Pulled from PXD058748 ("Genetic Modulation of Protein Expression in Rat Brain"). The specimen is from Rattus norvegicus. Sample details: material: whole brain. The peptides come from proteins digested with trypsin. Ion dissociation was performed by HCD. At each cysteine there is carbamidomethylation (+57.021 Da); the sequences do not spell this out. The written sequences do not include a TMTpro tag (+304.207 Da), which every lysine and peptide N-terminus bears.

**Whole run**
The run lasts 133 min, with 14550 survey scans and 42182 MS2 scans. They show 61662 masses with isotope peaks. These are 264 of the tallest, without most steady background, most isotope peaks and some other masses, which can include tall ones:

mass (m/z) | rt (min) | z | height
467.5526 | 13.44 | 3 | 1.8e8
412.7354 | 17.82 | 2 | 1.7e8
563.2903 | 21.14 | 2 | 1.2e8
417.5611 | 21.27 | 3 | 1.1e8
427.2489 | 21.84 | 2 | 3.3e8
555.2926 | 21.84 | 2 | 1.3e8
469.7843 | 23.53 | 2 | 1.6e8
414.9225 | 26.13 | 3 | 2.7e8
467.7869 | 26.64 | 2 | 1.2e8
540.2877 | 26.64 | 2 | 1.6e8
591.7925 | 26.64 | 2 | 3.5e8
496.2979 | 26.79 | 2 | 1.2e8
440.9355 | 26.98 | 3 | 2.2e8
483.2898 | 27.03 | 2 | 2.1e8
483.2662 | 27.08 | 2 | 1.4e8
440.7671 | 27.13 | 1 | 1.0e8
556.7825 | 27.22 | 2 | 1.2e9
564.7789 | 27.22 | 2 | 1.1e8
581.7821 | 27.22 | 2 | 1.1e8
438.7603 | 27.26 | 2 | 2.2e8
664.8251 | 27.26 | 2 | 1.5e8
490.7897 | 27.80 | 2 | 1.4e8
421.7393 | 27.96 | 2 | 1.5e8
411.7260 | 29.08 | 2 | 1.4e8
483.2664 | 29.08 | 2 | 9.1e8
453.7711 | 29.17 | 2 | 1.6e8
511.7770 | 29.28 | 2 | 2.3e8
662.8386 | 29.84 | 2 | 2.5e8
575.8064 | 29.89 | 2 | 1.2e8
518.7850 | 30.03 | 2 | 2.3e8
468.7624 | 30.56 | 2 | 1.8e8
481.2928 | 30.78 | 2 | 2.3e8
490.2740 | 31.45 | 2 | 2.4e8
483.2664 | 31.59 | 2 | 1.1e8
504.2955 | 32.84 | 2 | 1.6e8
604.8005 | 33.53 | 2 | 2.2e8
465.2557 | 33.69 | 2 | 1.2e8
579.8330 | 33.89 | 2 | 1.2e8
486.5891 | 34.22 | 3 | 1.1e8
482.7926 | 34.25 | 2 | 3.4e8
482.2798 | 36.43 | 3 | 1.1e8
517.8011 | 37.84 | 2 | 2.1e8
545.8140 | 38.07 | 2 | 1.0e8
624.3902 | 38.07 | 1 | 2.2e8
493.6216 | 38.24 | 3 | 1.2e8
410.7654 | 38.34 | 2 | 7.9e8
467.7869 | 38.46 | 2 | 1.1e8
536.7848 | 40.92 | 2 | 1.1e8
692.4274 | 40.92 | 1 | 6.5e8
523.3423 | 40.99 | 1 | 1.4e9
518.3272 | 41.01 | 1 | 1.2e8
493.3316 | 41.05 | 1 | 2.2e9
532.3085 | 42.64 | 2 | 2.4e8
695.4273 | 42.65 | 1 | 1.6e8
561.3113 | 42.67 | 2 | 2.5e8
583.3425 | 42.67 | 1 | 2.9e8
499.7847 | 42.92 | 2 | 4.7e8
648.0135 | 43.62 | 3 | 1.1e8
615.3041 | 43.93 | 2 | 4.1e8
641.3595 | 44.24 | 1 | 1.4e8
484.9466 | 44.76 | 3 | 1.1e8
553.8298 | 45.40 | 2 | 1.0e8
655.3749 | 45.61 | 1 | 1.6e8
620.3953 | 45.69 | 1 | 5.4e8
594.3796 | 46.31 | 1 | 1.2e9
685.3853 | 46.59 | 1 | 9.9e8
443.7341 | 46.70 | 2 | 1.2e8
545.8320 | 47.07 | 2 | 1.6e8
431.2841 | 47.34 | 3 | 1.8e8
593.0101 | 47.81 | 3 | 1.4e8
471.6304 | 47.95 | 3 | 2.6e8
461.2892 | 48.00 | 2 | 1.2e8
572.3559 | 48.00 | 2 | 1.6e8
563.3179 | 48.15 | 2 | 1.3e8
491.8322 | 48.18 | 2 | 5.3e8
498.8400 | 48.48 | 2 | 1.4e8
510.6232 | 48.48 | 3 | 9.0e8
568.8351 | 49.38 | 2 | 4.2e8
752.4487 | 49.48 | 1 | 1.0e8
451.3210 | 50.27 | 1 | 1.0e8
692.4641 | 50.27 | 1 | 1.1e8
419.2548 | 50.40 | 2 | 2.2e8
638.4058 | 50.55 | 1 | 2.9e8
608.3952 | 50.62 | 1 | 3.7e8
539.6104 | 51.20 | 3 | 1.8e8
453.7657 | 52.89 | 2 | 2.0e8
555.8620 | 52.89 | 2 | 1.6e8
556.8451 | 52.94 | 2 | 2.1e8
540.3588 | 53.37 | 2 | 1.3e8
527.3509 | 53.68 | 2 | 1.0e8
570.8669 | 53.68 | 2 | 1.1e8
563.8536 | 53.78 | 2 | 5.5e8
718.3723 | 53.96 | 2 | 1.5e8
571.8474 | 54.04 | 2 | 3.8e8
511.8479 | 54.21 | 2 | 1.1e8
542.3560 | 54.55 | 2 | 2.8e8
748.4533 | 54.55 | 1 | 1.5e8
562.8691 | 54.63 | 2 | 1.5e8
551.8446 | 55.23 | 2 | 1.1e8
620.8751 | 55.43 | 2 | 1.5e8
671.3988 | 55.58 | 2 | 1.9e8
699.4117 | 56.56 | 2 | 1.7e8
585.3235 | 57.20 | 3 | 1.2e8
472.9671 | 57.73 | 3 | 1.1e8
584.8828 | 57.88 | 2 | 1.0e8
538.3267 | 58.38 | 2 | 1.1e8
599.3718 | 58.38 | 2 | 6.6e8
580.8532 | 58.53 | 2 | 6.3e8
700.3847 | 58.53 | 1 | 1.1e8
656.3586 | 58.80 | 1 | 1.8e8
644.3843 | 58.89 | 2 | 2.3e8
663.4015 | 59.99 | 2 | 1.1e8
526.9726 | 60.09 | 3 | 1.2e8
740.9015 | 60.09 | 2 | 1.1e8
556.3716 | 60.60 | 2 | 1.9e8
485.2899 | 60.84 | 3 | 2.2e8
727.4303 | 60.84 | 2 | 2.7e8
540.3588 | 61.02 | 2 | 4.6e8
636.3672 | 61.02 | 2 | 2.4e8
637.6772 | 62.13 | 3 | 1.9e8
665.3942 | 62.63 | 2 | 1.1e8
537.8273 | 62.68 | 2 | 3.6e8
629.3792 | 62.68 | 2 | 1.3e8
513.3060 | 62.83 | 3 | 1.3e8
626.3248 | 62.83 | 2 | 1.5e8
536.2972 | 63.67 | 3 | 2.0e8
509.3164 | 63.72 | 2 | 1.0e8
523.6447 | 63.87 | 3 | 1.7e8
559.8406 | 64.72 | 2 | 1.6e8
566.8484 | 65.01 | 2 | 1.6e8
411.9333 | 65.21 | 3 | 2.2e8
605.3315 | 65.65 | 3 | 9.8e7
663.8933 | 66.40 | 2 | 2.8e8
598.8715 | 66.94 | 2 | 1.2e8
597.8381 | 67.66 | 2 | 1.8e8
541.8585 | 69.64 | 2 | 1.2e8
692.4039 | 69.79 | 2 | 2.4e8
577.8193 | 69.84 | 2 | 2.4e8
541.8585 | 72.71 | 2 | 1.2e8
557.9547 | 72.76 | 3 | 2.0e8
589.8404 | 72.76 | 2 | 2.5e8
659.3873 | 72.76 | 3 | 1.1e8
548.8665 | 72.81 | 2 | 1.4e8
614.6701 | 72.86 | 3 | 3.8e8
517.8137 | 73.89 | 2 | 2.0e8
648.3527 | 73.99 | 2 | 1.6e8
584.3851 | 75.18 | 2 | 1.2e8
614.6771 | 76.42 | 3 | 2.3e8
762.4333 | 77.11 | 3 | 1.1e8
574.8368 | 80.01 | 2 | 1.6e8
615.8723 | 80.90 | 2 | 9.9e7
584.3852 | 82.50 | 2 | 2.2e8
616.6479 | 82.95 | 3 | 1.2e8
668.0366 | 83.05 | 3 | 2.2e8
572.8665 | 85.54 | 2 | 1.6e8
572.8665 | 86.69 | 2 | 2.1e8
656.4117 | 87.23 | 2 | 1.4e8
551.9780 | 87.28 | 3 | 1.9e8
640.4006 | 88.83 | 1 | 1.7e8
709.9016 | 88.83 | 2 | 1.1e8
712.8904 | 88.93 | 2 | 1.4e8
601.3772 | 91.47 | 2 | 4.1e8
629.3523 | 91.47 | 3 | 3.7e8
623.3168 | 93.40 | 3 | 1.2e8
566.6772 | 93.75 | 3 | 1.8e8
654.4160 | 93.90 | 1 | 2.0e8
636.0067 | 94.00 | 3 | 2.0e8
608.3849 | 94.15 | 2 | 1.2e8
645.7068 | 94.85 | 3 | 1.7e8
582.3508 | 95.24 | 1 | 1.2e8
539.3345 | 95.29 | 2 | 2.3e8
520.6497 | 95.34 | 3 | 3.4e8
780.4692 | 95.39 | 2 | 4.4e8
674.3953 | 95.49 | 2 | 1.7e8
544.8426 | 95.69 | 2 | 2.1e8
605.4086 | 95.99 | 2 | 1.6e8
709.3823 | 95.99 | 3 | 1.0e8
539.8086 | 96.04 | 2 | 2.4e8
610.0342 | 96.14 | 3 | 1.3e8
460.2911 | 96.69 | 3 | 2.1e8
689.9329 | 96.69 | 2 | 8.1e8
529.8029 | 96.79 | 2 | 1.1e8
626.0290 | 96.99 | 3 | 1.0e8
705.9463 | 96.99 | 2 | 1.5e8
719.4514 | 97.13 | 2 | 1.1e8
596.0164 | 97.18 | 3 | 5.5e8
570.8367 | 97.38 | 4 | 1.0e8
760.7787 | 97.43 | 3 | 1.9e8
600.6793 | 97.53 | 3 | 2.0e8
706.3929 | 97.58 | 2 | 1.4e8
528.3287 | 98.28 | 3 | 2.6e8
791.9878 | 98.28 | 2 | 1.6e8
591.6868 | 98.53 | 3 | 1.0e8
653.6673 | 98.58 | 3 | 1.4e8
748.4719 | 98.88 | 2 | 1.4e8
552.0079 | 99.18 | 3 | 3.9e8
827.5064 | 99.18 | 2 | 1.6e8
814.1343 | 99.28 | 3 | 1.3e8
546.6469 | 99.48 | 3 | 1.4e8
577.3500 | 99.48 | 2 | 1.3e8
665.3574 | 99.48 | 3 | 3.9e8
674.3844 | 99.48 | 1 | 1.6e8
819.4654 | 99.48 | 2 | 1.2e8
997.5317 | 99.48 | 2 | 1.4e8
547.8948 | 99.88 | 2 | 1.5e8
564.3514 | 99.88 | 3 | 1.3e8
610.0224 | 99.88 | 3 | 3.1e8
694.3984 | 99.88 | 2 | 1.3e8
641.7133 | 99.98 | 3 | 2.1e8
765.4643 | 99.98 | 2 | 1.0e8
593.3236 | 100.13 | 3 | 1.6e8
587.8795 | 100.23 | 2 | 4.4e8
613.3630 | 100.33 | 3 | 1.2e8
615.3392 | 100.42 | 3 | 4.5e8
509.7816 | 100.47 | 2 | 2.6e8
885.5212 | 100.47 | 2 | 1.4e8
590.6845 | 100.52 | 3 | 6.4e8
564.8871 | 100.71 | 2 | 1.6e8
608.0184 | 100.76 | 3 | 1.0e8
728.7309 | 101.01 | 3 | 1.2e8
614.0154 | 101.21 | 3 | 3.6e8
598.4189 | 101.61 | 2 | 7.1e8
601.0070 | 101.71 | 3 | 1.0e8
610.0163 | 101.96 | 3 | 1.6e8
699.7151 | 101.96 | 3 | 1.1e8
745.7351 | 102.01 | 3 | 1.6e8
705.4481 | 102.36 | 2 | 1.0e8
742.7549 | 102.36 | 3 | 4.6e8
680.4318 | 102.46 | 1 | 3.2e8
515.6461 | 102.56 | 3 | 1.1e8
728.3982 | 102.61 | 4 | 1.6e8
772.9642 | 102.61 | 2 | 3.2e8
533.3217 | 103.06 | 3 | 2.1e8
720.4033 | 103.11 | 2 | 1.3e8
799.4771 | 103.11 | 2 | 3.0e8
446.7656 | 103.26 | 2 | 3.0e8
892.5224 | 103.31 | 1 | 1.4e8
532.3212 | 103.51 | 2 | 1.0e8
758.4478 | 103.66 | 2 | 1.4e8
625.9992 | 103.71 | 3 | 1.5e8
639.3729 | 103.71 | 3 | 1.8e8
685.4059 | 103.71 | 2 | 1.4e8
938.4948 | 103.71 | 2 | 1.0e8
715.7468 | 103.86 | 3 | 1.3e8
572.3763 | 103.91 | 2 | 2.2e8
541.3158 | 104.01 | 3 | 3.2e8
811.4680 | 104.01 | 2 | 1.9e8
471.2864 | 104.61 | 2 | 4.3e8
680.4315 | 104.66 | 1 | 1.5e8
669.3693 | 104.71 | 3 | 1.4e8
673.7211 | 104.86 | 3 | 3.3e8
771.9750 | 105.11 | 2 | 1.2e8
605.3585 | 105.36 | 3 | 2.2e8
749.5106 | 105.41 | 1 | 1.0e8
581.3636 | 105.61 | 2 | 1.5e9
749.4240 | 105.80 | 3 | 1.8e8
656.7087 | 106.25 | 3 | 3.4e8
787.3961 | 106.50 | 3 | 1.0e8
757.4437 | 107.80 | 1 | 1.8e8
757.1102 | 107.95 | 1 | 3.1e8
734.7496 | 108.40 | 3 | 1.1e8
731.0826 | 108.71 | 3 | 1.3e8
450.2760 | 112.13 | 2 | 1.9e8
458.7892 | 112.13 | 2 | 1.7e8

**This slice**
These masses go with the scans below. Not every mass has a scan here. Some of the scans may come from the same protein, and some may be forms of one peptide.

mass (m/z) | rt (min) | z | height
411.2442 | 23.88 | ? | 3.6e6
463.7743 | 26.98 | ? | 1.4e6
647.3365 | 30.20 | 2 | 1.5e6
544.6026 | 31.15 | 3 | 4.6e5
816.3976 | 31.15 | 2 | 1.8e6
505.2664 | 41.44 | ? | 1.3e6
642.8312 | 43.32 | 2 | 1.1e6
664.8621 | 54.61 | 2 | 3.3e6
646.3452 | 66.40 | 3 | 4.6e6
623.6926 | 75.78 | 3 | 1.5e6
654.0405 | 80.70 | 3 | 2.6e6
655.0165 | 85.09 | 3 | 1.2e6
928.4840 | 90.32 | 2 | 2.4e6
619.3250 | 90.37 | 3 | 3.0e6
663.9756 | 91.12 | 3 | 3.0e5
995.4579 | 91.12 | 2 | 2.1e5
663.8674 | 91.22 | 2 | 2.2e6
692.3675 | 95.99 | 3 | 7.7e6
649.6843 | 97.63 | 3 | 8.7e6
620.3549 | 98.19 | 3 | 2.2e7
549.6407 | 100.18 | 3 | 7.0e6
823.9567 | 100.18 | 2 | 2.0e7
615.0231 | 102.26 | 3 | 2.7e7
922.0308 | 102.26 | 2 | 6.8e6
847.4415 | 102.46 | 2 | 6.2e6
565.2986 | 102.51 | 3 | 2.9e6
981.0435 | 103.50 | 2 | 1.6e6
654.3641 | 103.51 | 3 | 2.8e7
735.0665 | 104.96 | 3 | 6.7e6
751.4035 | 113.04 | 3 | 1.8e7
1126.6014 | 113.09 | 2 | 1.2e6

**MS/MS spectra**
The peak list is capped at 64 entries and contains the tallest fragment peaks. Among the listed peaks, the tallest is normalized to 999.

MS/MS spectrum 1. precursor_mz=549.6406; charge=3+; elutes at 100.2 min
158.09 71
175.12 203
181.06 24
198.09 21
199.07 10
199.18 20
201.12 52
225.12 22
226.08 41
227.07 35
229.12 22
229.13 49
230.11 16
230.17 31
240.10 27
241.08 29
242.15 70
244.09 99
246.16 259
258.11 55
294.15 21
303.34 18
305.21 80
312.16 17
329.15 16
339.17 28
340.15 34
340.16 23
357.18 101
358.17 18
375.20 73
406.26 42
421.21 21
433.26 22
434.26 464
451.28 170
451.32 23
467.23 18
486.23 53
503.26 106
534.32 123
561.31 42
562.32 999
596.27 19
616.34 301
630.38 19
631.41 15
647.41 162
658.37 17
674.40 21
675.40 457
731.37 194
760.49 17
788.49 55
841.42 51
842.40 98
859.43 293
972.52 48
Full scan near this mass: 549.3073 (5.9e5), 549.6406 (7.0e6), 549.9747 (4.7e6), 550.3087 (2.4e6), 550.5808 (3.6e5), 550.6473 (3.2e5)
Proposed peptides: {"EQLIQDLQEAR": 0.99}
From: GRIP1-associated protein 1 (Gripap1, Q9JHZ4)
Interpreted peaks: y_1 = 175.12, y_2 = 246.16, y_3 = 375.20, y_4 = 503.26, y_5 = 616.34, y_6 = 731.37, y_7 = 859.43, y_8 = 972.52, b_1 = 434.26, b_2 = 562.32, b_3 = 675.40, b_4 = 788.49, y_1-17 = 158.09, y_2-17 = 229.13, y_3-17 = 358.17, y_4-17 = 486.23, y_7-18 = 841.42, y_7-17 = 842.40, y_7-18^2 = 421.21, b_3-17 = 658.37, a_1 = 406.26, a_2 = 534.32, a_3 = 647.41, a_4 = 760.49, internal DL-28 = 201.12, internal DL = 229.12, internal QE-28 = 230.11, internal QE-18 = 240.10, internal QL = 242.15, internal QD = 244.09, internal QE = 258.11, internal QEA = 329.15, internal IQD = 357.18, cleaved tag = 305.21

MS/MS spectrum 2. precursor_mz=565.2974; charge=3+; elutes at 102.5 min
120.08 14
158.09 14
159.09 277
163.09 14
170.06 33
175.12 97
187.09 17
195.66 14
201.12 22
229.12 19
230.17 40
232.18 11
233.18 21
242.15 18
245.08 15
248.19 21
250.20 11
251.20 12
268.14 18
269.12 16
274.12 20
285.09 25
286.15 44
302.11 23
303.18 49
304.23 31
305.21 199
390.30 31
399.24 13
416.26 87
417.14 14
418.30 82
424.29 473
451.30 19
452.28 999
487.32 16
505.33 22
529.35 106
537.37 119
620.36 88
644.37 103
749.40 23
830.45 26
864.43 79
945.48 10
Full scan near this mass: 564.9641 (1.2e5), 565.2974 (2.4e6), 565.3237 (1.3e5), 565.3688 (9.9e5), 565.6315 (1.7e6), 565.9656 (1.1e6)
Proposed peptides: {"ISDEDWDIIQR": 0.99}
From: Peroxisomal multifunctional enzyme type 2 (Hsd17b4, P97852)
Interpreted peaks: y_1 = 175.12, y_2 = 303.18, y_3 = 416.26, y_4 = 529.35, y_5 = 644.37, y_6 = 830.45, y_7 = 945.48, b_1 = 418.30, b_2 = 505.33, b_3 = 620.36, b_4 = 749.40, b_5 = 864.43, y_1-17 = 158.09, y_2-17 = 286.15, y_3-17 = 399.24, b_2-18 = 487.32, a_1 = 390.30, internal DWD = 417.14, Imm-W = 159.09, cleaved tag = 305.21

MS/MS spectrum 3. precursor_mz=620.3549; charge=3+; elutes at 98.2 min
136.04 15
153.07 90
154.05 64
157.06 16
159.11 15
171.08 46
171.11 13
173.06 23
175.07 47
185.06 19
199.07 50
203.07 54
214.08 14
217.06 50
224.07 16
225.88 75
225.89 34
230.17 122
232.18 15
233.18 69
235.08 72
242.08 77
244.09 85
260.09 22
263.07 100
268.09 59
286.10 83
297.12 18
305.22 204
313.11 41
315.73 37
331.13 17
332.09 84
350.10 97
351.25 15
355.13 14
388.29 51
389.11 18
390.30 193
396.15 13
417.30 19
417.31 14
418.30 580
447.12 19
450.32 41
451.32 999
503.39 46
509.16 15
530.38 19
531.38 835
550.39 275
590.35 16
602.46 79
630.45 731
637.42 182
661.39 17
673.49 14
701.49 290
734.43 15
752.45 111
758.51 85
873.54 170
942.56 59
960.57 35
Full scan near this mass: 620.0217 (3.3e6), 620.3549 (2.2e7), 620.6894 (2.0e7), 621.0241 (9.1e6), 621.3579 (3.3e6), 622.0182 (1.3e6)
Proposed peptides: {"ILVAGDSM(ox)DSVK": 0.99}
From: AP-2 complex subunit alpha (Ap2a1, A0A8I6A4J2)
Interpreted peaks: y_1 = 451.32, y_2 = 550.39, y_3 = 637.42, y_4 = 752.45, b_1 = 418.30, b_2 = 531.38, b_3 = 630.45, b_4 = 701.49, b_5 = 758.51, b_6 = 873.54, b_7 = 960.57, y_4-18 = 734.43, b_7-18 = 942.56, a_1 = 390.30, a_2 = 503.39, a_3 = 602.46, a_4 = 673.49, internal VA = 171.11, internal GD = 173.06, internal DS-28 = 175.07, internal DS-18 = 185.06, internal DS = 203.07, internal SM(ox)-18 = 217.06, internal SM(ox) = 235.08, internal GDS-18 = 242.08, internal AGD = 244.09, internal GDS = 260.09, internal M(ox)D = 263.07, internal AGDS = 331.13, internal DSM(ox)-18 = 332.09, internal DSM(ox) = 350.10, cleaved tag = 305.22

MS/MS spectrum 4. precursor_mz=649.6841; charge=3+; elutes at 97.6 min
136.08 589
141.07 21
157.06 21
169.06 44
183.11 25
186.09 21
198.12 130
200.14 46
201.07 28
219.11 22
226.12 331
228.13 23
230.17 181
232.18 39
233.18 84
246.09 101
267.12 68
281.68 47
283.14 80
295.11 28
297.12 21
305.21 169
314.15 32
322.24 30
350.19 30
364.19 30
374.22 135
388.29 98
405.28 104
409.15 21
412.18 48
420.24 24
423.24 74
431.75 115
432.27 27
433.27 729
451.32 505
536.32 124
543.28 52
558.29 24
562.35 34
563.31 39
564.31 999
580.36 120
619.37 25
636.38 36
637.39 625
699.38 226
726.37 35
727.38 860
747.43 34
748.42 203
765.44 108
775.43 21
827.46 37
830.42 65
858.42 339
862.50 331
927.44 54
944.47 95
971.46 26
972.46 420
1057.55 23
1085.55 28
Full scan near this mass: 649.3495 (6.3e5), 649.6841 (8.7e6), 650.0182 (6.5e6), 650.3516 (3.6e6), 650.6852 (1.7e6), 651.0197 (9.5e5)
Proposed peptides: {"QMYMNLPQGEK": 0.99}
From: Glutamine synthetase (Glul, P09606)
Interpreted peaks: y_1 = 451.32, y_2 = 580.36, y_3 = 637.39, y_4 = 765.44, y_5 = 862.50, y_5^2 = 431.75, b_1 = 433.27, b_2 = 564.31, b_3 = 727.38, b_4 = 858.42, b_5 = 972.46, b_6 = 1085.55, y_2-18 = 562.35, y_2-18^2 = 281.68, y_3-18 = 619.37, y_4-18 = 747.43, y_4-17 = 748.42, y_4-18^2 = 374.22, y_5-17^2 = 423.24, a_1 = 405.28, a_2 = 536.32, a_3 = 699.38, a_4 = 830.42, a_5 = 944.47, a_6 = 1057.55, internal QG = 186.09, internal PQ-28 = 198.12, internal NL-28 = 200.14, internal PQ = 226.12, internal NL = 228.13, internal MN = 246.09, internal MY-28 = 267.12, internal PQG = 283.14, internal MY = 295.11, internal YMN = 409.15, internal PQGE = 412.18, Imm-Y = 136.08, cleaved tag = 305.21

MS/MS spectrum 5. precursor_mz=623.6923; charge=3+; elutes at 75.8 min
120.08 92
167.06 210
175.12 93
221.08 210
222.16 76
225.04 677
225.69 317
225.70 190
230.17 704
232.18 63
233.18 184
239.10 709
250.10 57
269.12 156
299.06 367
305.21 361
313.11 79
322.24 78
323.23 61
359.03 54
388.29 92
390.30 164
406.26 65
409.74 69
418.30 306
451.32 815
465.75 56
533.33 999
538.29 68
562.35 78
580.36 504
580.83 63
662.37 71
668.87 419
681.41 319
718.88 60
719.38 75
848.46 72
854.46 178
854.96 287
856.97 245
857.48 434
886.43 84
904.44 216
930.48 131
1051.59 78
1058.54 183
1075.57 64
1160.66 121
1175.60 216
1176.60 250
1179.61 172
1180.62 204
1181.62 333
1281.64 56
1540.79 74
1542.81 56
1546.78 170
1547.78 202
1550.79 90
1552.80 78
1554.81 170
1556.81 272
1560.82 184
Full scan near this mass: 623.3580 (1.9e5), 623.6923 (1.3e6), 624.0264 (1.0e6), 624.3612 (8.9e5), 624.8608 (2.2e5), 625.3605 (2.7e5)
Proposed peptides: {"LDEREAGITEK": 0.99}
From: Triosephosphate isomerase (Tpi1, P48500)
Interpreted peaks: y_1 = 451.32, y_2 = 580.36, y_3 = 681.41, y_7 = 1051.59, y_9^2 = 668.87, b_1 = 418.30, b_2 = 533.33, b_3 = 662.37, b_4^2 = 409.74, b_7 = 1075.57, b_7^2 = 538.29, y_2-18 = 562.35, b_5-17 = 930.48, b_5-17^2 = 465.75, b_7-17 = 1058.54, a_1 = 390.30, cleaved tag = 305.21

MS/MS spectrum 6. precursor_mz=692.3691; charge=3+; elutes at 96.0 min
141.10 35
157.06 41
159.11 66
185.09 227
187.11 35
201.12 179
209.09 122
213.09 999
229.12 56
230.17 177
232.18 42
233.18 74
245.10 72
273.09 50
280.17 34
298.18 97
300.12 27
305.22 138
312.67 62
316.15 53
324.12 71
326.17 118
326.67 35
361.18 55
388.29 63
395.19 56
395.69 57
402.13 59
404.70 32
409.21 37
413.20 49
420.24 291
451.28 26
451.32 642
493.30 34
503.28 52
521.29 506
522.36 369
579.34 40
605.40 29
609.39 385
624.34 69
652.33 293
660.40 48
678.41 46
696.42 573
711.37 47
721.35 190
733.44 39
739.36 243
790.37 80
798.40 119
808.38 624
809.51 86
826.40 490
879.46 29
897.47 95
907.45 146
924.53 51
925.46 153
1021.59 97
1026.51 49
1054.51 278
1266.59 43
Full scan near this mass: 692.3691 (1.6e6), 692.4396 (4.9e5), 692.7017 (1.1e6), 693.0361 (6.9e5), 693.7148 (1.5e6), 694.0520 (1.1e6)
Proposed peptides: {"DTMSSVEPDISSAK": 0.99}
From: Microtubule-associated protein (Map4, A0A8I6ART8)
Interpreted peaks: y_1 = 451.32, y_2 = 522.36, y_3 = 609.39, y_4 = 696.42, y_5 = 809.51, y_6 = 924.53, y_7 = 1021.59, b_1 = 420.24, b_2 = 521.29, b_3 = 652.33, b_4 = 739.36, b_5 = 826.40, b_6 = 925.46, b_7 = 1054.51, b_9 = 1266.59, y_4-18 = 678.41, b_2-18 = 503.28, b_4-18 = 721.35, b_5-18 = 808.38, b_6-18 = 907.45, a_2 = 493.30, a_3 = 624.34, a_4 = 711.37, a_5 = 798.40, a_6 = 897.47, a_7 = 1026.51, internal SV-28 = 159.11, internal PD-28 = 185.09, internal SV = 187.11, internal IS = 201.12, internal PD = 213.09, internal VE = 229.12, internal SVE = 316.15, internal VEP = 326.17, internal SVEP = 413.20, cleaved tag = 305.22

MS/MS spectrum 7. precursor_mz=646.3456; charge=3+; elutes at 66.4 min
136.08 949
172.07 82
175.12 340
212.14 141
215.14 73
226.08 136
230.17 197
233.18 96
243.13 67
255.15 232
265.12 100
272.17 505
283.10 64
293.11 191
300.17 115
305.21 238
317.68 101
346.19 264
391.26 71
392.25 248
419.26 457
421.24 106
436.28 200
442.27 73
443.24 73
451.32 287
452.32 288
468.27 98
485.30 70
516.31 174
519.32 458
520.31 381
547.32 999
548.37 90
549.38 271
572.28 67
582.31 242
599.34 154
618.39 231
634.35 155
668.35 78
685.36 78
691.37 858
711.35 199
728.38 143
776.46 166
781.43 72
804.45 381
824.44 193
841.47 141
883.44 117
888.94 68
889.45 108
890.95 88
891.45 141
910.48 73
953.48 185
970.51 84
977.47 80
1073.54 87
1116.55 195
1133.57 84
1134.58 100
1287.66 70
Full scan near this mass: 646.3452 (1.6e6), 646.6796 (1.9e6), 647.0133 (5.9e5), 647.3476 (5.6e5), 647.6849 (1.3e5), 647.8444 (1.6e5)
Proposed peptides: {"SQNGLYEIENGRPR": 0.99}
From: ADP-ribose pyrophosphatase, mitochondrial (Nudt9, Q5XIG0)
Interpreted peaks: y_1 = 175.12, y_2 = 272.17, y_4 = 485.30, y_5 = 599.34, y_5^2 = 300.17, y_6 = 728.38, y_7 = 841.47, y_7^2 = 421.24, y_8 = 970.51, y_9 = 1133.57, b_1 = 392.25, b_2 = 520.31, b_3 = 634.35, b_4 = 691.37, b_5 = 804.45, y_2-17 = 255.15, y_4-17 = 468.27, y_5-17 = 582.31, y_6-17 = 711.35, y_7-17 = 824.44, y_8-17 = 953.48, y_9-17 = 1116.55, a_5 = 776.46, internal NG = 172.07, internal EI-28 = 215.14, internal EI = 243.13, internal YE-28 = 265.12, internal YE = 293.11, Imm-Y = 136.08, cleaved tag = 305.21, y_9+i = 1134.58

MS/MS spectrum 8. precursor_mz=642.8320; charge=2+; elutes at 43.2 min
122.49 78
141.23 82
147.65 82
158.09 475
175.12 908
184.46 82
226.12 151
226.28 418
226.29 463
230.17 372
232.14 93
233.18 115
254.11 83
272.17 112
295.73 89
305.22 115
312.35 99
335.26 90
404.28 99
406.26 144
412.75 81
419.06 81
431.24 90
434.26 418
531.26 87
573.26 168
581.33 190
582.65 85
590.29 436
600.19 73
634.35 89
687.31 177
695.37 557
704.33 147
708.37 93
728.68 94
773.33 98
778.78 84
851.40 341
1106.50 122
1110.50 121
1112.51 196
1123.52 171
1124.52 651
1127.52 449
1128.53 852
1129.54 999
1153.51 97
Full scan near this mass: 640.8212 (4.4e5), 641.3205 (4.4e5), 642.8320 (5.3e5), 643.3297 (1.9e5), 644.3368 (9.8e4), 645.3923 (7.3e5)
Proposed peptides: {"EFNPSSSGR": 0.80, "anything else": 0.20}
From: Syntabulin (Sybu, A0A8I6A508), if the peptide is right
Interpreted peaks: y_1 = 175.12, y_2 = 232.14, y_6 = 590.29, y_7 = 704.33, y_8 = 851.40, b_1 = 434.26, b_2 = 581.33, b_3 = 695.37, y_1-17 = 158.09, y_6-17 = 573.26, y_7-17 = 687.31, a_1 = 406.26, cleaved tag = 305.22

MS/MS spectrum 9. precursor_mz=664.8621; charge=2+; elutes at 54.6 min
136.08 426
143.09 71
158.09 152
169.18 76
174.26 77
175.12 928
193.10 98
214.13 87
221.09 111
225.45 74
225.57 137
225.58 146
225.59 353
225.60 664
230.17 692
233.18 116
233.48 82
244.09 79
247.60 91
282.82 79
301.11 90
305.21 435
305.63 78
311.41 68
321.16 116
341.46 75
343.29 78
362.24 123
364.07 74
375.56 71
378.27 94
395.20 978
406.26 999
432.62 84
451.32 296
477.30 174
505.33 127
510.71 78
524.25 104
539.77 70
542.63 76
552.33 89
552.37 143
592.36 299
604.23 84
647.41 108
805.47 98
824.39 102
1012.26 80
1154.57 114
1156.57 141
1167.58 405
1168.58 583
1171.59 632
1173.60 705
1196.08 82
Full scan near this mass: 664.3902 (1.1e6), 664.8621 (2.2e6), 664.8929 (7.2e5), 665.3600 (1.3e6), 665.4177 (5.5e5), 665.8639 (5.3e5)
Proposed peptides: {"TVSVNEGYR": 0.80, "anything else": 0.20}
From: Myotubularin-related protein 12 (Mtmr12, Q5FVM6), if the peptide is right
Interpreted peaks: y_1 = 175.12, y_3 = 395.20, y_4 = 524.25, y_7 = 824.39, b_1 = 406.26, b_2 = 505.33, b_3 = 592.36, b_5 = 805.47, y_1-17 = 158.09, y_2-17 = 321.16, a_1 = 378.27, internal NEG = 301.11, Imm-Y = 136.08, cleaved tag = 305.21

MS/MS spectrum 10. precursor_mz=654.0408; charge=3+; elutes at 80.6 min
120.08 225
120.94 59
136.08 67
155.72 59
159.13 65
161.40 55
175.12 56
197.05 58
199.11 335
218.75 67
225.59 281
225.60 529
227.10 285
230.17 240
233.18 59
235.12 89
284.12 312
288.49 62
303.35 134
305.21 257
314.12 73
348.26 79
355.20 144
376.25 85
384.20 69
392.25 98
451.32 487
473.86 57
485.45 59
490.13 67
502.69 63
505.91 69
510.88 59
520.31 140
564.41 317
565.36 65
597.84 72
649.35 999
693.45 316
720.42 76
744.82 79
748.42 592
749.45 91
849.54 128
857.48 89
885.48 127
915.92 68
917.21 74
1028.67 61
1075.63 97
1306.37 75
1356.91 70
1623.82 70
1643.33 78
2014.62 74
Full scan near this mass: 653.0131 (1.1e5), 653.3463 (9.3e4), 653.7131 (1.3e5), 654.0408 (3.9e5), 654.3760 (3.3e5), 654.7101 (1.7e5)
Proposed peptides: {"SGAEVHPEGVELK": 0.99}
From: Guanine nucleotide-exchange factor SEC12 (Preb, Q9WTV0)
Interpreted peaks: y_1 = 451.32, y_2 = 564.41, y_3 = 693.45, y_5 = 849.54, y_7 = 1075.63, b_1 = 392.25, b_3 = 520.31, b_4 = 649.35, b_5 = 748.42, b_6 = 885.48, y_8-18^2 = 597.84, a_5 = 720.42, a_6 = 857.48, internal PEG = 284.12, cleaved tag = 305.21

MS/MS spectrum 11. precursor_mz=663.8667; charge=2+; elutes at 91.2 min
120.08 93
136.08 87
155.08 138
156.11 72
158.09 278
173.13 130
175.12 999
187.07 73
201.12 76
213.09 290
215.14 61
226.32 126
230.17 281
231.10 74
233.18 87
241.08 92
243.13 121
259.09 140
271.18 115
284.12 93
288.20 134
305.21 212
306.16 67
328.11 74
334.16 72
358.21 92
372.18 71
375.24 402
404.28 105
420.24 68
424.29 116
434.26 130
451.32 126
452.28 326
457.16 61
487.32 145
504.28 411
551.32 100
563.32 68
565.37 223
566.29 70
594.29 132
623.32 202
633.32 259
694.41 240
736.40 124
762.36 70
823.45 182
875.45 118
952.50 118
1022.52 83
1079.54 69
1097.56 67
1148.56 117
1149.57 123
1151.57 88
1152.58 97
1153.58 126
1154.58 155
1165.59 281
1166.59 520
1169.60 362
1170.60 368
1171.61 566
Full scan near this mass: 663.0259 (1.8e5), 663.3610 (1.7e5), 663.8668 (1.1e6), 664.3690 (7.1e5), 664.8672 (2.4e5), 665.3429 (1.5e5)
Proposed peptides: {"FIEEESLR": 0.99}
From: FERRY endosomal RAB5 effector complex subunit 3 (Ferry3, D4A770)
Interpreted peaks: y_1 = 175.12, y_2 = 288.20, y_3 = 375.24, y_4 = 504.28, y_5 = 633.32, y_6 = 762.36, y_7 = 875.45, b_1 = 452.28, b_2 = 565.37, b_3 = 694.41, b_4 = 823.45, b_5 = 952.50, y_1-17 = 158.09, y_2-17 = 271.18, y_3-17 = 358.21, a_1 = 424.29, internal IEE = 372.18, Imm-F = 120.08, cleaved tag = 305.21

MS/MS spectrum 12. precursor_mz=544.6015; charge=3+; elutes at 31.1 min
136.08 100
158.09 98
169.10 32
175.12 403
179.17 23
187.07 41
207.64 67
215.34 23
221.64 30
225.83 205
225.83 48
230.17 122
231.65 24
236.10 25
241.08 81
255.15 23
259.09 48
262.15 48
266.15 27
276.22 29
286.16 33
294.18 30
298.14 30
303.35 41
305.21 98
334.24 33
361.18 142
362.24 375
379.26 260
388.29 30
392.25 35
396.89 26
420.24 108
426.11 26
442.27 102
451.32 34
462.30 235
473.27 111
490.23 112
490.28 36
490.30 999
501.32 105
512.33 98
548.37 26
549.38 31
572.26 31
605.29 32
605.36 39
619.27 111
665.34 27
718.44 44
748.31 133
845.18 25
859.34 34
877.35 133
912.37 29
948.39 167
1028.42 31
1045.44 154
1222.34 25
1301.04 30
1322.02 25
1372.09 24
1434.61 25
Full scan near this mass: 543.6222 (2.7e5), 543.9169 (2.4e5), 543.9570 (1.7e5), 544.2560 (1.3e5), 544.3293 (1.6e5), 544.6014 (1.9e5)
Proposed peptides: {"GQPPAEEEEGER": 0.99}
From: Zinc finger CCCH-type containing 4 (Zc3h4, A0A8I6G746)
Interpreted peaks: y_1 = 175.12, y_3 = 361.18, y_4 = 490.23, y_5 = 619.27, y_6 = 748.31, y_7 = 877.35, y_8 = 948.39, y_9 = 1045.44, b_1 = 362.24, b_2 = 490.30, y_1-17 = 158.09, y_7-18 = 859.34, y_9-17 = 1028.42, b_2-17 = 473.27, a_1 = 334.24, a_2 = 462.30, internal PA = 169.10, internal EG = 187.07, internal EE-18 = 241.08, internal EE = 259.09, internal PPA = 266.15, internal PAE = 298.14, cleaved tag = 305.21

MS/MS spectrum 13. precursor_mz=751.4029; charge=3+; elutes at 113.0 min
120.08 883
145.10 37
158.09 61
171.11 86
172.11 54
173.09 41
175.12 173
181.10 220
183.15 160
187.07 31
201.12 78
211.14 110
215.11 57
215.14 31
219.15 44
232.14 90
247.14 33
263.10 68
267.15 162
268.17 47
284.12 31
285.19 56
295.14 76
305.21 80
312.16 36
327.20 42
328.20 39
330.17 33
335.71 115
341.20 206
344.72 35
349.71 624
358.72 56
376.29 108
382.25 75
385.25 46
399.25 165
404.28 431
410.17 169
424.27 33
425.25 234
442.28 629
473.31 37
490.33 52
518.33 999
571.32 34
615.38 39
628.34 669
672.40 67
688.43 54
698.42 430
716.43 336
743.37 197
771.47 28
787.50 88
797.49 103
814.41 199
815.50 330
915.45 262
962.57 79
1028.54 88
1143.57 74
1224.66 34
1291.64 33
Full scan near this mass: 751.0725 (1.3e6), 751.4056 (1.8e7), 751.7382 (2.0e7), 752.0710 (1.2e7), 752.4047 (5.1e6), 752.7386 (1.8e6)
Proposed peptides: {"VNPTVFFDITADGEPLGR": 0.99}
From: Peptidyl-prolyl cis-trans isomerase A (Ppia, P10111)
Interpreted peaks: y_1 = 175.12, y_2 = 232.14, y_4 = 442.28, y_5 = 571.32, y_6 = 628.34, y_7 = 743.37, y_8 = 814.41, y_9 = 915.45, y_10 = 1028.54, y_11 = 1143.57, b_1 = 404.28, b_2 = 518.33, b_3 = 615.38, b_4 = 716.43, b_5 = 815.50, b_6 = 962.57, b_8 = 1224.66, y_1-17 = 158.09, y_2-17 = 215.11, y_3-17 = 328.20, y_4-18 = 424.27, y_4-17 = 425.25, b_4-18 = 698.42, b_5-18 = 797.49, a_1 = 376.29, a_2 = 490.33, a_4 = 688.43, a_5 = 787.50, internal TA-28 = 145.10, internal LG = 171.11, internal TA = 173.09, internal PL-28 = 183.15, internal AD = 187.07, internal TV = 201.12, internal PL = 211.14, internal IT = 215.14, internal VF-28 = 219.15, internal VF = 247.14, internal FD = 263.10, internal FF-28 = 267.15, internal PLG = 268.17, internal GEP = 284.12, internal FF = 295.14, internal DIT-18 = 312.16, internal DIT = 330.17, internal FFD = 410.17, Imm-F = 120.08, cleaved tag = 305.21

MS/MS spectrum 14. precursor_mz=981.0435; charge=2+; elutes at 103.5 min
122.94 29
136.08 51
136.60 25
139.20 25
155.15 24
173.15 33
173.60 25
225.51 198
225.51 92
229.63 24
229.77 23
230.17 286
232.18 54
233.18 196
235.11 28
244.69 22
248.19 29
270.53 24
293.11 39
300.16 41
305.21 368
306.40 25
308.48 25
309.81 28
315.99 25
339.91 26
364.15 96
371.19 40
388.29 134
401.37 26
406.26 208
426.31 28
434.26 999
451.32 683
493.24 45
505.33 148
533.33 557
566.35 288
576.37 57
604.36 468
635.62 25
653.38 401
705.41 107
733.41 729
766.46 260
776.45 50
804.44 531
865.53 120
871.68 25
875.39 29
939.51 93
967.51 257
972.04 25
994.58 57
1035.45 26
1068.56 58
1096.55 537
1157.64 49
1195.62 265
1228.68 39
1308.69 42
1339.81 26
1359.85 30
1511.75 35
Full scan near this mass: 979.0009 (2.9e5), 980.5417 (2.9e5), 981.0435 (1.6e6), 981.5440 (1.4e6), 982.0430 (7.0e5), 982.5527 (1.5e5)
Proposed peptides: {"EVAEAYEVLSDK": 0.99}
From: DnaJ heat shock protein family (Hsp40) member B2 (Dnajb2, A0A8I6A3U5)
Interpreted peaks: y_1 = 451.32, y_2 = 566.35, y_3 = 653.38, y_4 = 766.46, y_5 = 865.53, y_6 = 994.58, y_7 = 1157.64, y_8 = 1228.68, b_1 = 434.26, b_2 = 533.33, b_3 = 604.36, b_4 = 733.41, b_5 = 804.44, b_6 = 967.51, b_7 = 1096.55, b_8 = 1195.62, a_1 = 406.26, a_2 = 505.33, a_3 = 576.37, a_4 = 705.41, a_5 = 776.45, a_6 = 939.51, a_7 = 1068.56, precursor-18^2 = 972.04, internal AY = 235.11, internal YE = 293.11, internal VAE = 300.16, internal EAY = 364.15, internal VAEA = 371.19, Imm-Y = 136.08, cleaved tag = 305.21

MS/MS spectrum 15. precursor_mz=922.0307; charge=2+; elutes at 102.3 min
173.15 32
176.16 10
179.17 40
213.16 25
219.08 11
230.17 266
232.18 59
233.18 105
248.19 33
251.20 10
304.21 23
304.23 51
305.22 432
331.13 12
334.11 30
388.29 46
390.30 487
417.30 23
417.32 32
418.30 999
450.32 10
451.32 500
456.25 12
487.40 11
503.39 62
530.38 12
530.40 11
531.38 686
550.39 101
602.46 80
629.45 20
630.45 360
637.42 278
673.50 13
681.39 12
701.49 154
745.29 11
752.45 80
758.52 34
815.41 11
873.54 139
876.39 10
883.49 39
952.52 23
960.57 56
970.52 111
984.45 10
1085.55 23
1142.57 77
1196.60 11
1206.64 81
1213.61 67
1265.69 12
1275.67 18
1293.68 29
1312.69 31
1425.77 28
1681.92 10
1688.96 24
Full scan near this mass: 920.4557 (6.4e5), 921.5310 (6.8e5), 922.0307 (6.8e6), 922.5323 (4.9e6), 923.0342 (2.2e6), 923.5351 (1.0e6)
Against scan 3, this peptide measures about 16.00 Da lighter. Recurring here: that scan's b_4, b_5, b_6, b_7, y_1, y_2, y_3 and y_4.
Proposed peptides: {"ILVAGDSMDSVK": 0.99}
From: AP-2 complex subunit alpha (Ap2a1, A0A8I6A4J2)
Interpreted peaks: y_1 = 451.32, y_2 = 550.39, y_3 = 637.42, y_4 = 752.45, y_5 = 883.49, y_6 = 970.52, y_7 = 1085.55, y_8 = 1142.57, y_9 = 1213.61, y_10 = 1312.69, y_11 = 1425.77, b_1 = 418.30, b_2 = 531.38, b_3 = 630.45, b_4 = 701.49, b_5 = 758.52, b_6 = 873.54, b_7 = 960.57, b_9 = 1206.64, b_10 = 1293.68, y_6-18 = 952.52, b_10-18 = 1275.67, a_1 = 390.30, a_2 = 503.39, a_3 = 602.46, a_4 = 673.50, internal LV = 213.16, internal SM = 219.08, internal AGDS = 331.13, internal DSM = 334.11, cleaved tag = 305.22

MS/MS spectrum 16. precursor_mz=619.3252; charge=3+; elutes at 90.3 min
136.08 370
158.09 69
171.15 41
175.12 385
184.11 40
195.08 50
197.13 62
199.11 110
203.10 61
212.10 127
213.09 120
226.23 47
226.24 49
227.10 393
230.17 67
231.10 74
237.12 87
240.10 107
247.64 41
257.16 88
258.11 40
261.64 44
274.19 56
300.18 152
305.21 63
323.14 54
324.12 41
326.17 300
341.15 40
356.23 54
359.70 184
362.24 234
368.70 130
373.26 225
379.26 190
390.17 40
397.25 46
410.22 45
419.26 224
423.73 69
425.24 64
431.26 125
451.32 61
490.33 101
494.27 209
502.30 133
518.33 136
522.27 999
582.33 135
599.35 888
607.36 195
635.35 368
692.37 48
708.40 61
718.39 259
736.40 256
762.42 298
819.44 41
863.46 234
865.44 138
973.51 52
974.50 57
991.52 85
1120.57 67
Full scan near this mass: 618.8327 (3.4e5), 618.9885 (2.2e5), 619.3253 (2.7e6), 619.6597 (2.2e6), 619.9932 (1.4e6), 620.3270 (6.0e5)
Proposed peptides: {"GCLTEQTYPEVVR": 0.99}
From: Serine/threonine-protein phosphatase 2A 56 kDa regulatory subunit (Ppp2r5e, A0ABK0LBC2)
Interpreted peaks: y_1 = 175.12, y_2 = 274.19, y_3 = 373.26, y_4 = 502.30, y_5 = 599.35, y_5^2 = 300.18, y_6 = 762.42, y_7 = 863.46, y_8 = 991.52, y_9 = 1120.57, b_1 = 362.24, b_2 = 522.27, b_3 = 635.35, b_4 = 736.40, b_5 = 865.44, y_1-17 = 158.09, y_2-17 = 257.16, y_3-17 = 356.23, y_5-17 = 582.33, y_7-17^2 = 423.73, y_8-18 = 973.51, y_8-17 = 974.50, b_4-18 = 718.39, a_2 = 494.27, a_3 = 607.36, a_4 = 708.40, internal PE-28 = 199.11, internal TE-28 = 203.10, internal TE-18 = 213.09, internal PE = 227.10, internal TE = 231.10, internal EQ-18 = 240.10, internal EQ = 258.11, internal PEV = 326.17, internal YPE = 390.17, internal PEVV = 425.24, Imm-Y = 136.08, cleaved tag = 305.21

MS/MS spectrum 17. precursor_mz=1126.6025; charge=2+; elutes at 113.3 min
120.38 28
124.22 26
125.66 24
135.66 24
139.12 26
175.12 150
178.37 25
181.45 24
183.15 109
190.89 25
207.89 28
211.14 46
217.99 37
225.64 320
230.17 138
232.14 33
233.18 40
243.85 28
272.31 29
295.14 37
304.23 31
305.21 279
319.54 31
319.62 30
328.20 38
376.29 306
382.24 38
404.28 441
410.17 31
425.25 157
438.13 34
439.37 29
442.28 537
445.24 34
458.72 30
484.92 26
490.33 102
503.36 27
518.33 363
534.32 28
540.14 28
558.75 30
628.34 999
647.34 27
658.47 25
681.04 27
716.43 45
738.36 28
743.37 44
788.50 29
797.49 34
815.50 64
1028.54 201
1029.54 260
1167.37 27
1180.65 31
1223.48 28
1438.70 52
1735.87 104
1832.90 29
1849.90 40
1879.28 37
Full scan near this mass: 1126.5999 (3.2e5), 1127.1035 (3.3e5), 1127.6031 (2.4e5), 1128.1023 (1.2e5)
The same neutral mass as scan 13, in a different charge state and at about the same time. The peaks in common include that scan's b_4, b_5, y_1, y_2, y_4, y_6, y_7 and y_10.
Proposed peptides: {"VNPTVFFDITADGEPLGR": 0.99}
From: Peptidyl-prolyl cis-trans isomerase A (Ppia, P10111)
Interpreted peaks: y_1 = 175.12, y_2 = 232.14, y_4 = 442.28, y_6 = 628.34, y_7 = 743.37, y_10 = 1028.54, b_1 = 404.28, b_2 = 518.33, b_4 = 716.43, b_5 = 815.50, y_3-17 = 328.20, y_4-17 = 425.25, b_5-18 = 797.49, a_1 = 376.29, a_2 = 490.33, internal PL-28 = 183.15, internal PL = 211.14, internal FFD = 410.17, internal PTVF = 445.24, cleaved tag = 305.21

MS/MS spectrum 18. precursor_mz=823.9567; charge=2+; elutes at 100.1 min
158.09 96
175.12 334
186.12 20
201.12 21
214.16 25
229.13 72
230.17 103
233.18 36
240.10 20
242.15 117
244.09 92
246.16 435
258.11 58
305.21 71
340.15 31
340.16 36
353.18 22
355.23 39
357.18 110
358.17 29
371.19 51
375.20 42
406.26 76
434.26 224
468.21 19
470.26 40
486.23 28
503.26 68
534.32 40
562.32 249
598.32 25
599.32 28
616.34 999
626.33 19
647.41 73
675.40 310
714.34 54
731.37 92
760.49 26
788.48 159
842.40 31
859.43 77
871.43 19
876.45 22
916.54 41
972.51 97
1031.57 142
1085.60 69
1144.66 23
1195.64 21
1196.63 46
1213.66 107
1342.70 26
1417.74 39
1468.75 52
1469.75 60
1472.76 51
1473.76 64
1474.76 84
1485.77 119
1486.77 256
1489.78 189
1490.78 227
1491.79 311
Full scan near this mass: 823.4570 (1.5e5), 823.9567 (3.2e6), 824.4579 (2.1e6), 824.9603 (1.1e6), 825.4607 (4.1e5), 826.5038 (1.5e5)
The same neutral mass as scan 1, at another charge and at about the same time. Shared peaks include scan 1's y_1, y_2, y_3, y_4, y_5, y_6, y_7 and y_8.
Proposed peptides: {"EQLIQDLQEAR": 0.99}
From: GRIP1-associated protein 1 (Gripap1, Q9JHZ4)
Interpreted peaks: y_1 = 175.12, y_2 = 246.16, y_3 = 375.20, y_4 = 503.26, y_5 = 616.34, y_6 = 731.37, y_7 = 859.43, y_8 = 972.51, y_9 = 1085.60, y_10 = 1213.66, b_1 = 434.26, b_2 = 562.32, b_3 = 675.40, b_4 = 788.48, b_5 = 916.54, b_6 = 1031.57, b_7 = 1144.66, y_1-17 = 158.09, y_2-17 = 229.13, y_3-17 = 358.17, y_4-17 = 486.23, y_5-17 = 599.32, y_6-17 = 714.34, y_7-17 = 842.40, y_10-18 = 1195.64, y_10-17 = 1196.63, a_1 = 406.26, a_2 = 534.32, a_3 = 647.41, a_4 = 760.49, internal QL-28 = 214.16, internal QE-18 = 240.10, internal QL = 242.15, internal QD = 244.09, internal QE = 258.11, internal LQE-18 = 353.18, internal QLI = 355.23, internal IQD = 357.18, internal LQE = 371.19, internal LIQD = 470.26, cleaved tag = 305.21

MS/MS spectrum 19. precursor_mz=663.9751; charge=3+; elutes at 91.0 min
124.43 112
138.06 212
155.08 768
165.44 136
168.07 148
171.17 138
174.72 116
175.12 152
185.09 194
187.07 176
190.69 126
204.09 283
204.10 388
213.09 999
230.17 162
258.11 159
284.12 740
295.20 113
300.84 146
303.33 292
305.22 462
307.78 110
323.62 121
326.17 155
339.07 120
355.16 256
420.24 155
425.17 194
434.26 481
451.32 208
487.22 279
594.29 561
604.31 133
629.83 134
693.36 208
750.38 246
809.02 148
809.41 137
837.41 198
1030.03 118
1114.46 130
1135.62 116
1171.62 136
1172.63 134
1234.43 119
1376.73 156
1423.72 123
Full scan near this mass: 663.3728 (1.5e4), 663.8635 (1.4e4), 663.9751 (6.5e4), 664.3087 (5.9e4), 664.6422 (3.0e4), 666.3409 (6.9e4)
Proposed peptides: {"ECVGSPDPDLEPGEAN": 0.90}
From: GRIP1-associated protein 1 (Gripap1, Q9JHZ4)
Interpreted peaks: y_2 = 204.10, y_5 = 487.22, b_1 = 434.26, b_2 = 594.29, b_3 = 693.36, b_4 = 750.38, b_5 = 837.41, y_2-17 = 187.07, a_5 = 809.41, internal GEA = 258.11, internal EPG = 284.12, internal PDL = 326.17, internal PGEA = 355.16, internal PDPD = 425.17, cleaved tag = 305.22

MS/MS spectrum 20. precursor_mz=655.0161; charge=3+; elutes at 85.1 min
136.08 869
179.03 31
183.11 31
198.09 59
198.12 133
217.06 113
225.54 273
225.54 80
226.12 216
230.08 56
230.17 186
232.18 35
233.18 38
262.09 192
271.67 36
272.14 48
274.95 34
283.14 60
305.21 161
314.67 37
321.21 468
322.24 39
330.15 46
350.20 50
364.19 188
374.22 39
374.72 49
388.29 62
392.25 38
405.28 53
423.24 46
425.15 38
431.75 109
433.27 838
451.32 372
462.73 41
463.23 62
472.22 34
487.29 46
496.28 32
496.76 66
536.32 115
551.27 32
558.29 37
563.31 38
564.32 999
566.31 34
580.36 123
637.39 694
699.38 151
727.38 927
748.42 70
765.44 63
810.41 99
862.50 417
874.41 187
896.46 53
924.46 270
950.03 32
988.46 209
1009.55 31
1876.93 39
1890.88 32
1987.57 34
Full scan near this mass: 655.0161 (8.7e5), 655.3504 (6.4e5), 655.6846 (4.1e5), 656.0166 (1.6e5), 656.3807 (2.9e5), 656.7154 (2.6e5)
Relative to scan 4, this peptide measures about 16.00 Da heavier. Shared peaks include scan 4's b_2, b_3, y_1, y_2, y_3, y_4, y_5 and y_5^2. Moved by the same mass: that scan's b_4 to 874.41, b_5 to 988.46.
Proposed peptides: {"QMYM(ox)NLPQGEK": 0.99}
From: Glutamine synthetase (Glul, P09606)
Interpreted peaks: y_1 = 451.32, y_2 = 580.36, y_3 = 637.39, y_4 = 765.44, y_5 = 862.50, y_5^2 = 431.75, b_1 = 433.27, b_2 = 564.32, b_3 = 727.38, b_4 = 874.41, b_5 = 988.46, y_4-17 = 748.42, y_4-18^2 = 374.22, y_5-17^2 = 423.24, b_4-64 = 810.41, b_5-64 = 924.46, a_1 = 405.28, a_2 = 536.32, a_3 = 699.38, internal PQ-28 = 198.12, internal PQ = 226.12, internal M(ox)N = 262.09, internal PQG = 283.14, internal YM(ox)N = 425.15, Imm-Y = 136.08, cleaved tag = 305.21

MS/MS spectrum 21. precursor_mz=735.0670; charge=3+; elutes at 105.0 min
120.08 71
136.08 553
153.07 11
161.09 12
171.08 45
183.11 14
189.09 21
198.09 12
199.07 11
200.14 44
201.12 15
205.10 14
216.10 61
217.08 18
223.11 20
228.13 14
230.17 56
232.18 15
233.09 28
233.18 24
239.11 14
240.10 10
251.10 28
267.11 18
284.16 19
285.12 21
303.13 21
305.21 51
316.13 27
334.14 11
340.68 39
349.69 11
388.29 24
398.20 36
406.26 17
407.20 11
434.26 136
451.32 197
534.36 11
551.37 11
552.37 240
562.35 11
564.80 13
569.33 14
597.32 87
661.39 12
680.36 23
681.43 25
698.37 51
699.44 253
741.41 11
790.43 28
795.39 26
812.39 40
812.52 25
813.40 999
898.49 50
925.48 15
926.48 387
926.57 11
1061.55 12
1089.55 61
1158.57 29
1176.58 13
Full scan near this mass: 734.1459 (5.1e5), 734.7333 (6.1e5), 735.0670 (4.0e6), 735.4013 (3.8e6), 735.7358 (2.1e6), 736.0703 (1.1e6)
Proposed peptides: {"EYTDIYSTNIFTK": 0.99}
From: Arylsulfatase B (Arsb, P50430)
Interpreted peaks: y_1 = 451.32, y_2 = 552.37, y_3 = 699.44, y_4 = 812.52, y_5 = 926.57, b_1 = 434.26, b_2 = 597.32, b_3 = 698.37, b_4 = 813.40, b_5 = 926.48, b_6 = 1089.55, b_7 = 1176.58, y_2-18 = 534.36, y_3-18 = 681.43, b_3-18 = 680.36, b_4-18 = 795.39, b_7-18 = 1158.57, a_1 = 406.26, a_2 = 569.33, a_5 = 898.49, a_6 = 1061.55, internal ST-28 = 161.09, internal ST-18 = 171.08, internal ST = 189.09, internal TN-18 = 198.09, internal TD-18 = 199.07, internal NI-28 = 200.14, internal TN = 216.10, internal TD = 217.08, internal YS-28 = 223.11, internal NI = 228.13, internal YS-18 = 233.09, internal YS = 251.10, internal STN-18 = 285.12, internal STN = 303.13, Imm-F = 120.08, Imm-Y = 136.08, cleaved tag = 305.21

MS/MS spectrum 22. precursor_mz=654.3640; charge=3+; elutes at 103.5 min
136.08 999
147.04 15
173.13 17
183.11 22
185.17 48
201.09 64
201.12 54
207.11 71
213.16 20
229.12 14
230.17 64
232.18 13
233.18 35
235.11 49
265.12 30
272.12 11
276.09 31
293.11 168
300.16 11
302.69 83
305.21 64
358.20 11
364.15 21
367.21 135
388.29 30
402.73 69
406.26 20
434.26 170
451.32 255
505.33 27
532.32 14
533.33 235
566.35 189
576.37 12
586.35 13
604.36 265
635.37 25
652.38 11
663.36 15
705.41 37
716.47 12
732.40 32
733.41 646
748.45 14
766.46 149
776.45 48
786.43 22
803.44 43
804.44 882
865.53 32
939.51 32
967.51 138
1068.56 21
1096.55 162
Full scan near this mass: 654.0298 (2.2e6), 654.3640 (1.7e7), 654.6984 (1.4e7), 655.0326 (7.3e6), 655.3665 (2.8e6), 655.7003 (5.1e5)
The same neutral mass as scan 14, at another charge and at about the same time. Shared peaks include that scan's b_4, b_5, b_6, b_7, y_1, y_2, y_4 and y_5.
Proposed peptides: {"EVAEAYEVLSDK": 0.99}
From: DnaJ heat shock protein family (Hsp40) member B2 (Dnajb2, A0A8I6A3U5)
Interpreted peaks: y_1 = 451.32, y_2 = 566.35, y_4 = 766.46, y_5 = 865.53, b_1 = 434.26, b_2 = 533.33, b_3 = 604.36, b_4 = 733.41, b_5 = 804.44, b_6 = 967.51, b_7 = 1096.55, y_3-18 = 635.37, y_4-18 = 748.45, b_3-18 = 586.35, b_5-18 = 786.43, a_1 = 406.26, a_2 = 505.33, a_3 = 576.37, a_4 = 705.41, a_5 = 776.45, a_6 = 939.51, a_7 = 1068.56, internal LS-28 = 173.13, internal LS-18 = 183.11, internal VL-28 = 185.17, internal AE = 201.09, internal LS = 201.12, internal AY-28 = 207.11, internal VL = 213.16, internal EV = 229.12, internal AY = 235.11, internal YE-28 = 265.12, internal AEA = 272.12, internal YE = 293.11, internal VAE = 300.16, internal EAY = 364.15, Imm-Y = 136.08, cleaved tag = 305.21

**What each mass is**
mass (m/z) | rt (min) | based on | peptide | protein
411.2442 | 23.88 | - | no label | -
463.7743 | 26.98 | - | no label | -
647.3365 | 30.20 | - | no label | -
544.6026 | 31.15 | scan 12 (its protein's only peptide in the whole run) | GQPPAEEEEGER | Zc3h4 (rests on one peptide)
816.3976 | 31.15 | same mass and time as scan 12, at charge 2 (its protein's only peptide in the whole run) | GQPPAEEEEGER | Zc3h4 (rests on one peptide)
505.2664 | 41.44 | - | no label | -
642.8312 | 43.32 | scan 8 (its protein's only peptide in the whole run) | EFNPSSSGR (uncertain) | Sybu, if the peptide is right (rests on one peptide)
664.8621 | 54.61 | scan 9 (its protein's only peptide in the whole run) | TVSVNEGYR (uncertain) | Mtmr12, if the peptide is right (rests on one peptide)
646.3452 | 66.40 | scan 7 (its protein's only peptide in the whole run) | SQNGLYEIENGRPR | Nudt9 (rests on one peptide)
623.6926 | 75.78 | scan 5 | LDEREAGITEK | Tpi1
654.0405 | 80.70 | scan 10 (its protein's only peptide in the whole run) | SGAEVHPEGVELK | Preb (rests on one peptide)
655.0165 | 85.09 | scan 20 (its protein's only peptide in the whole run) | QMYM(ox)NLPQGEK | Glul (rests on one peptide)
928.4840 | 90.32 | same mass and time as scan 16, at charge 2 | GCLTEQTYPEVVR | Ppp2r5e
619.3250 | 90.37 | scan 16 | GCLTEQTYPEVVR | Ppp2r5e
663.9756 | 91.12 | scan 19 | ECVGSPDPDLEPGEAN | Gripap1
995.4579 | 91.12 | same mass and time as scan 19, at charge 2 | ECVGSPDPDLEPGEAN | Gripap1
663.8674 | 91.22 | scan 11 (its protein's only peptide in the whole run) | FIEEESLR | Ferry3 (rests on one peptide)
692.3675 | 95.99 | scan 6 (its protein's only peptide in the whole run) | DTMSSVEPDISSAK | Map4 (rests on one peptide)
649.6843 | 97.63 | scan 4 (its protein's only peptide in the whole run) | QMYMNLPQGEK | Glul (rests on one peptide)
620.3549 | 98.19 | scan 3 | ILVAGDSM(ox)DSVK | Ap2a1
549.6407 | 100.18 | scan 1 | EQLIQDLQEAR | Gripap1
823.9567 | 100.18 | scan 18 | EQLIQDLQEAR | Gripap1
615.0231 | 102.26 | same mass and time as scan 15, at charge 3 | ILVAGDSMDSVK | Ap2a1
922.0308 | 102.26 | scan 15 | ILVAGDSMDSVK | Ap2a1
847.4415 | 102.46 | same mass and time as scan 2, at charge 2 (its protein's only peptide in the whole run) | ISDEDWDIIQR | Hsd17b4 (rests on one peptide)
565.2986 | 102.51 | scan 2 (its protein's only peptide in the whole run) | ISDEDWDIIQR | Hsd17b4 (rests on one peptide)
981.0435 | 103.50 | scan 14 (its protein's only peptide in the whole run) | EVAEAYEVLSDK | Dnajb2 (rests on one peptide)
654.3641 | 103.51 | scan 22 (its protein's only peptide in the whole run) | EVAEAYEVLSDK | Dnajb2 (rests on one peptide)
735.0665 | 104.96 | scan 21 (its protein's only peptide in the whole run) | EYTDIYSTNIFTK | Arsb (rests on one peptide)
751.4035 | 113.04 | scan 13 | VNPTVFFDITADGEPLGR | Ppia
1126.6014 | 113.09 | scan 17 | VNPTVFFDITADGEPLGR | Ppia

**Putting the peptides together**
- Scans 1, 18 and 19: 2 peptides of GRIP1-associated protein 1 (Gripap1, Q9JHZ4). These scans cover residues 409-419 and 822-837 of its 837 residues.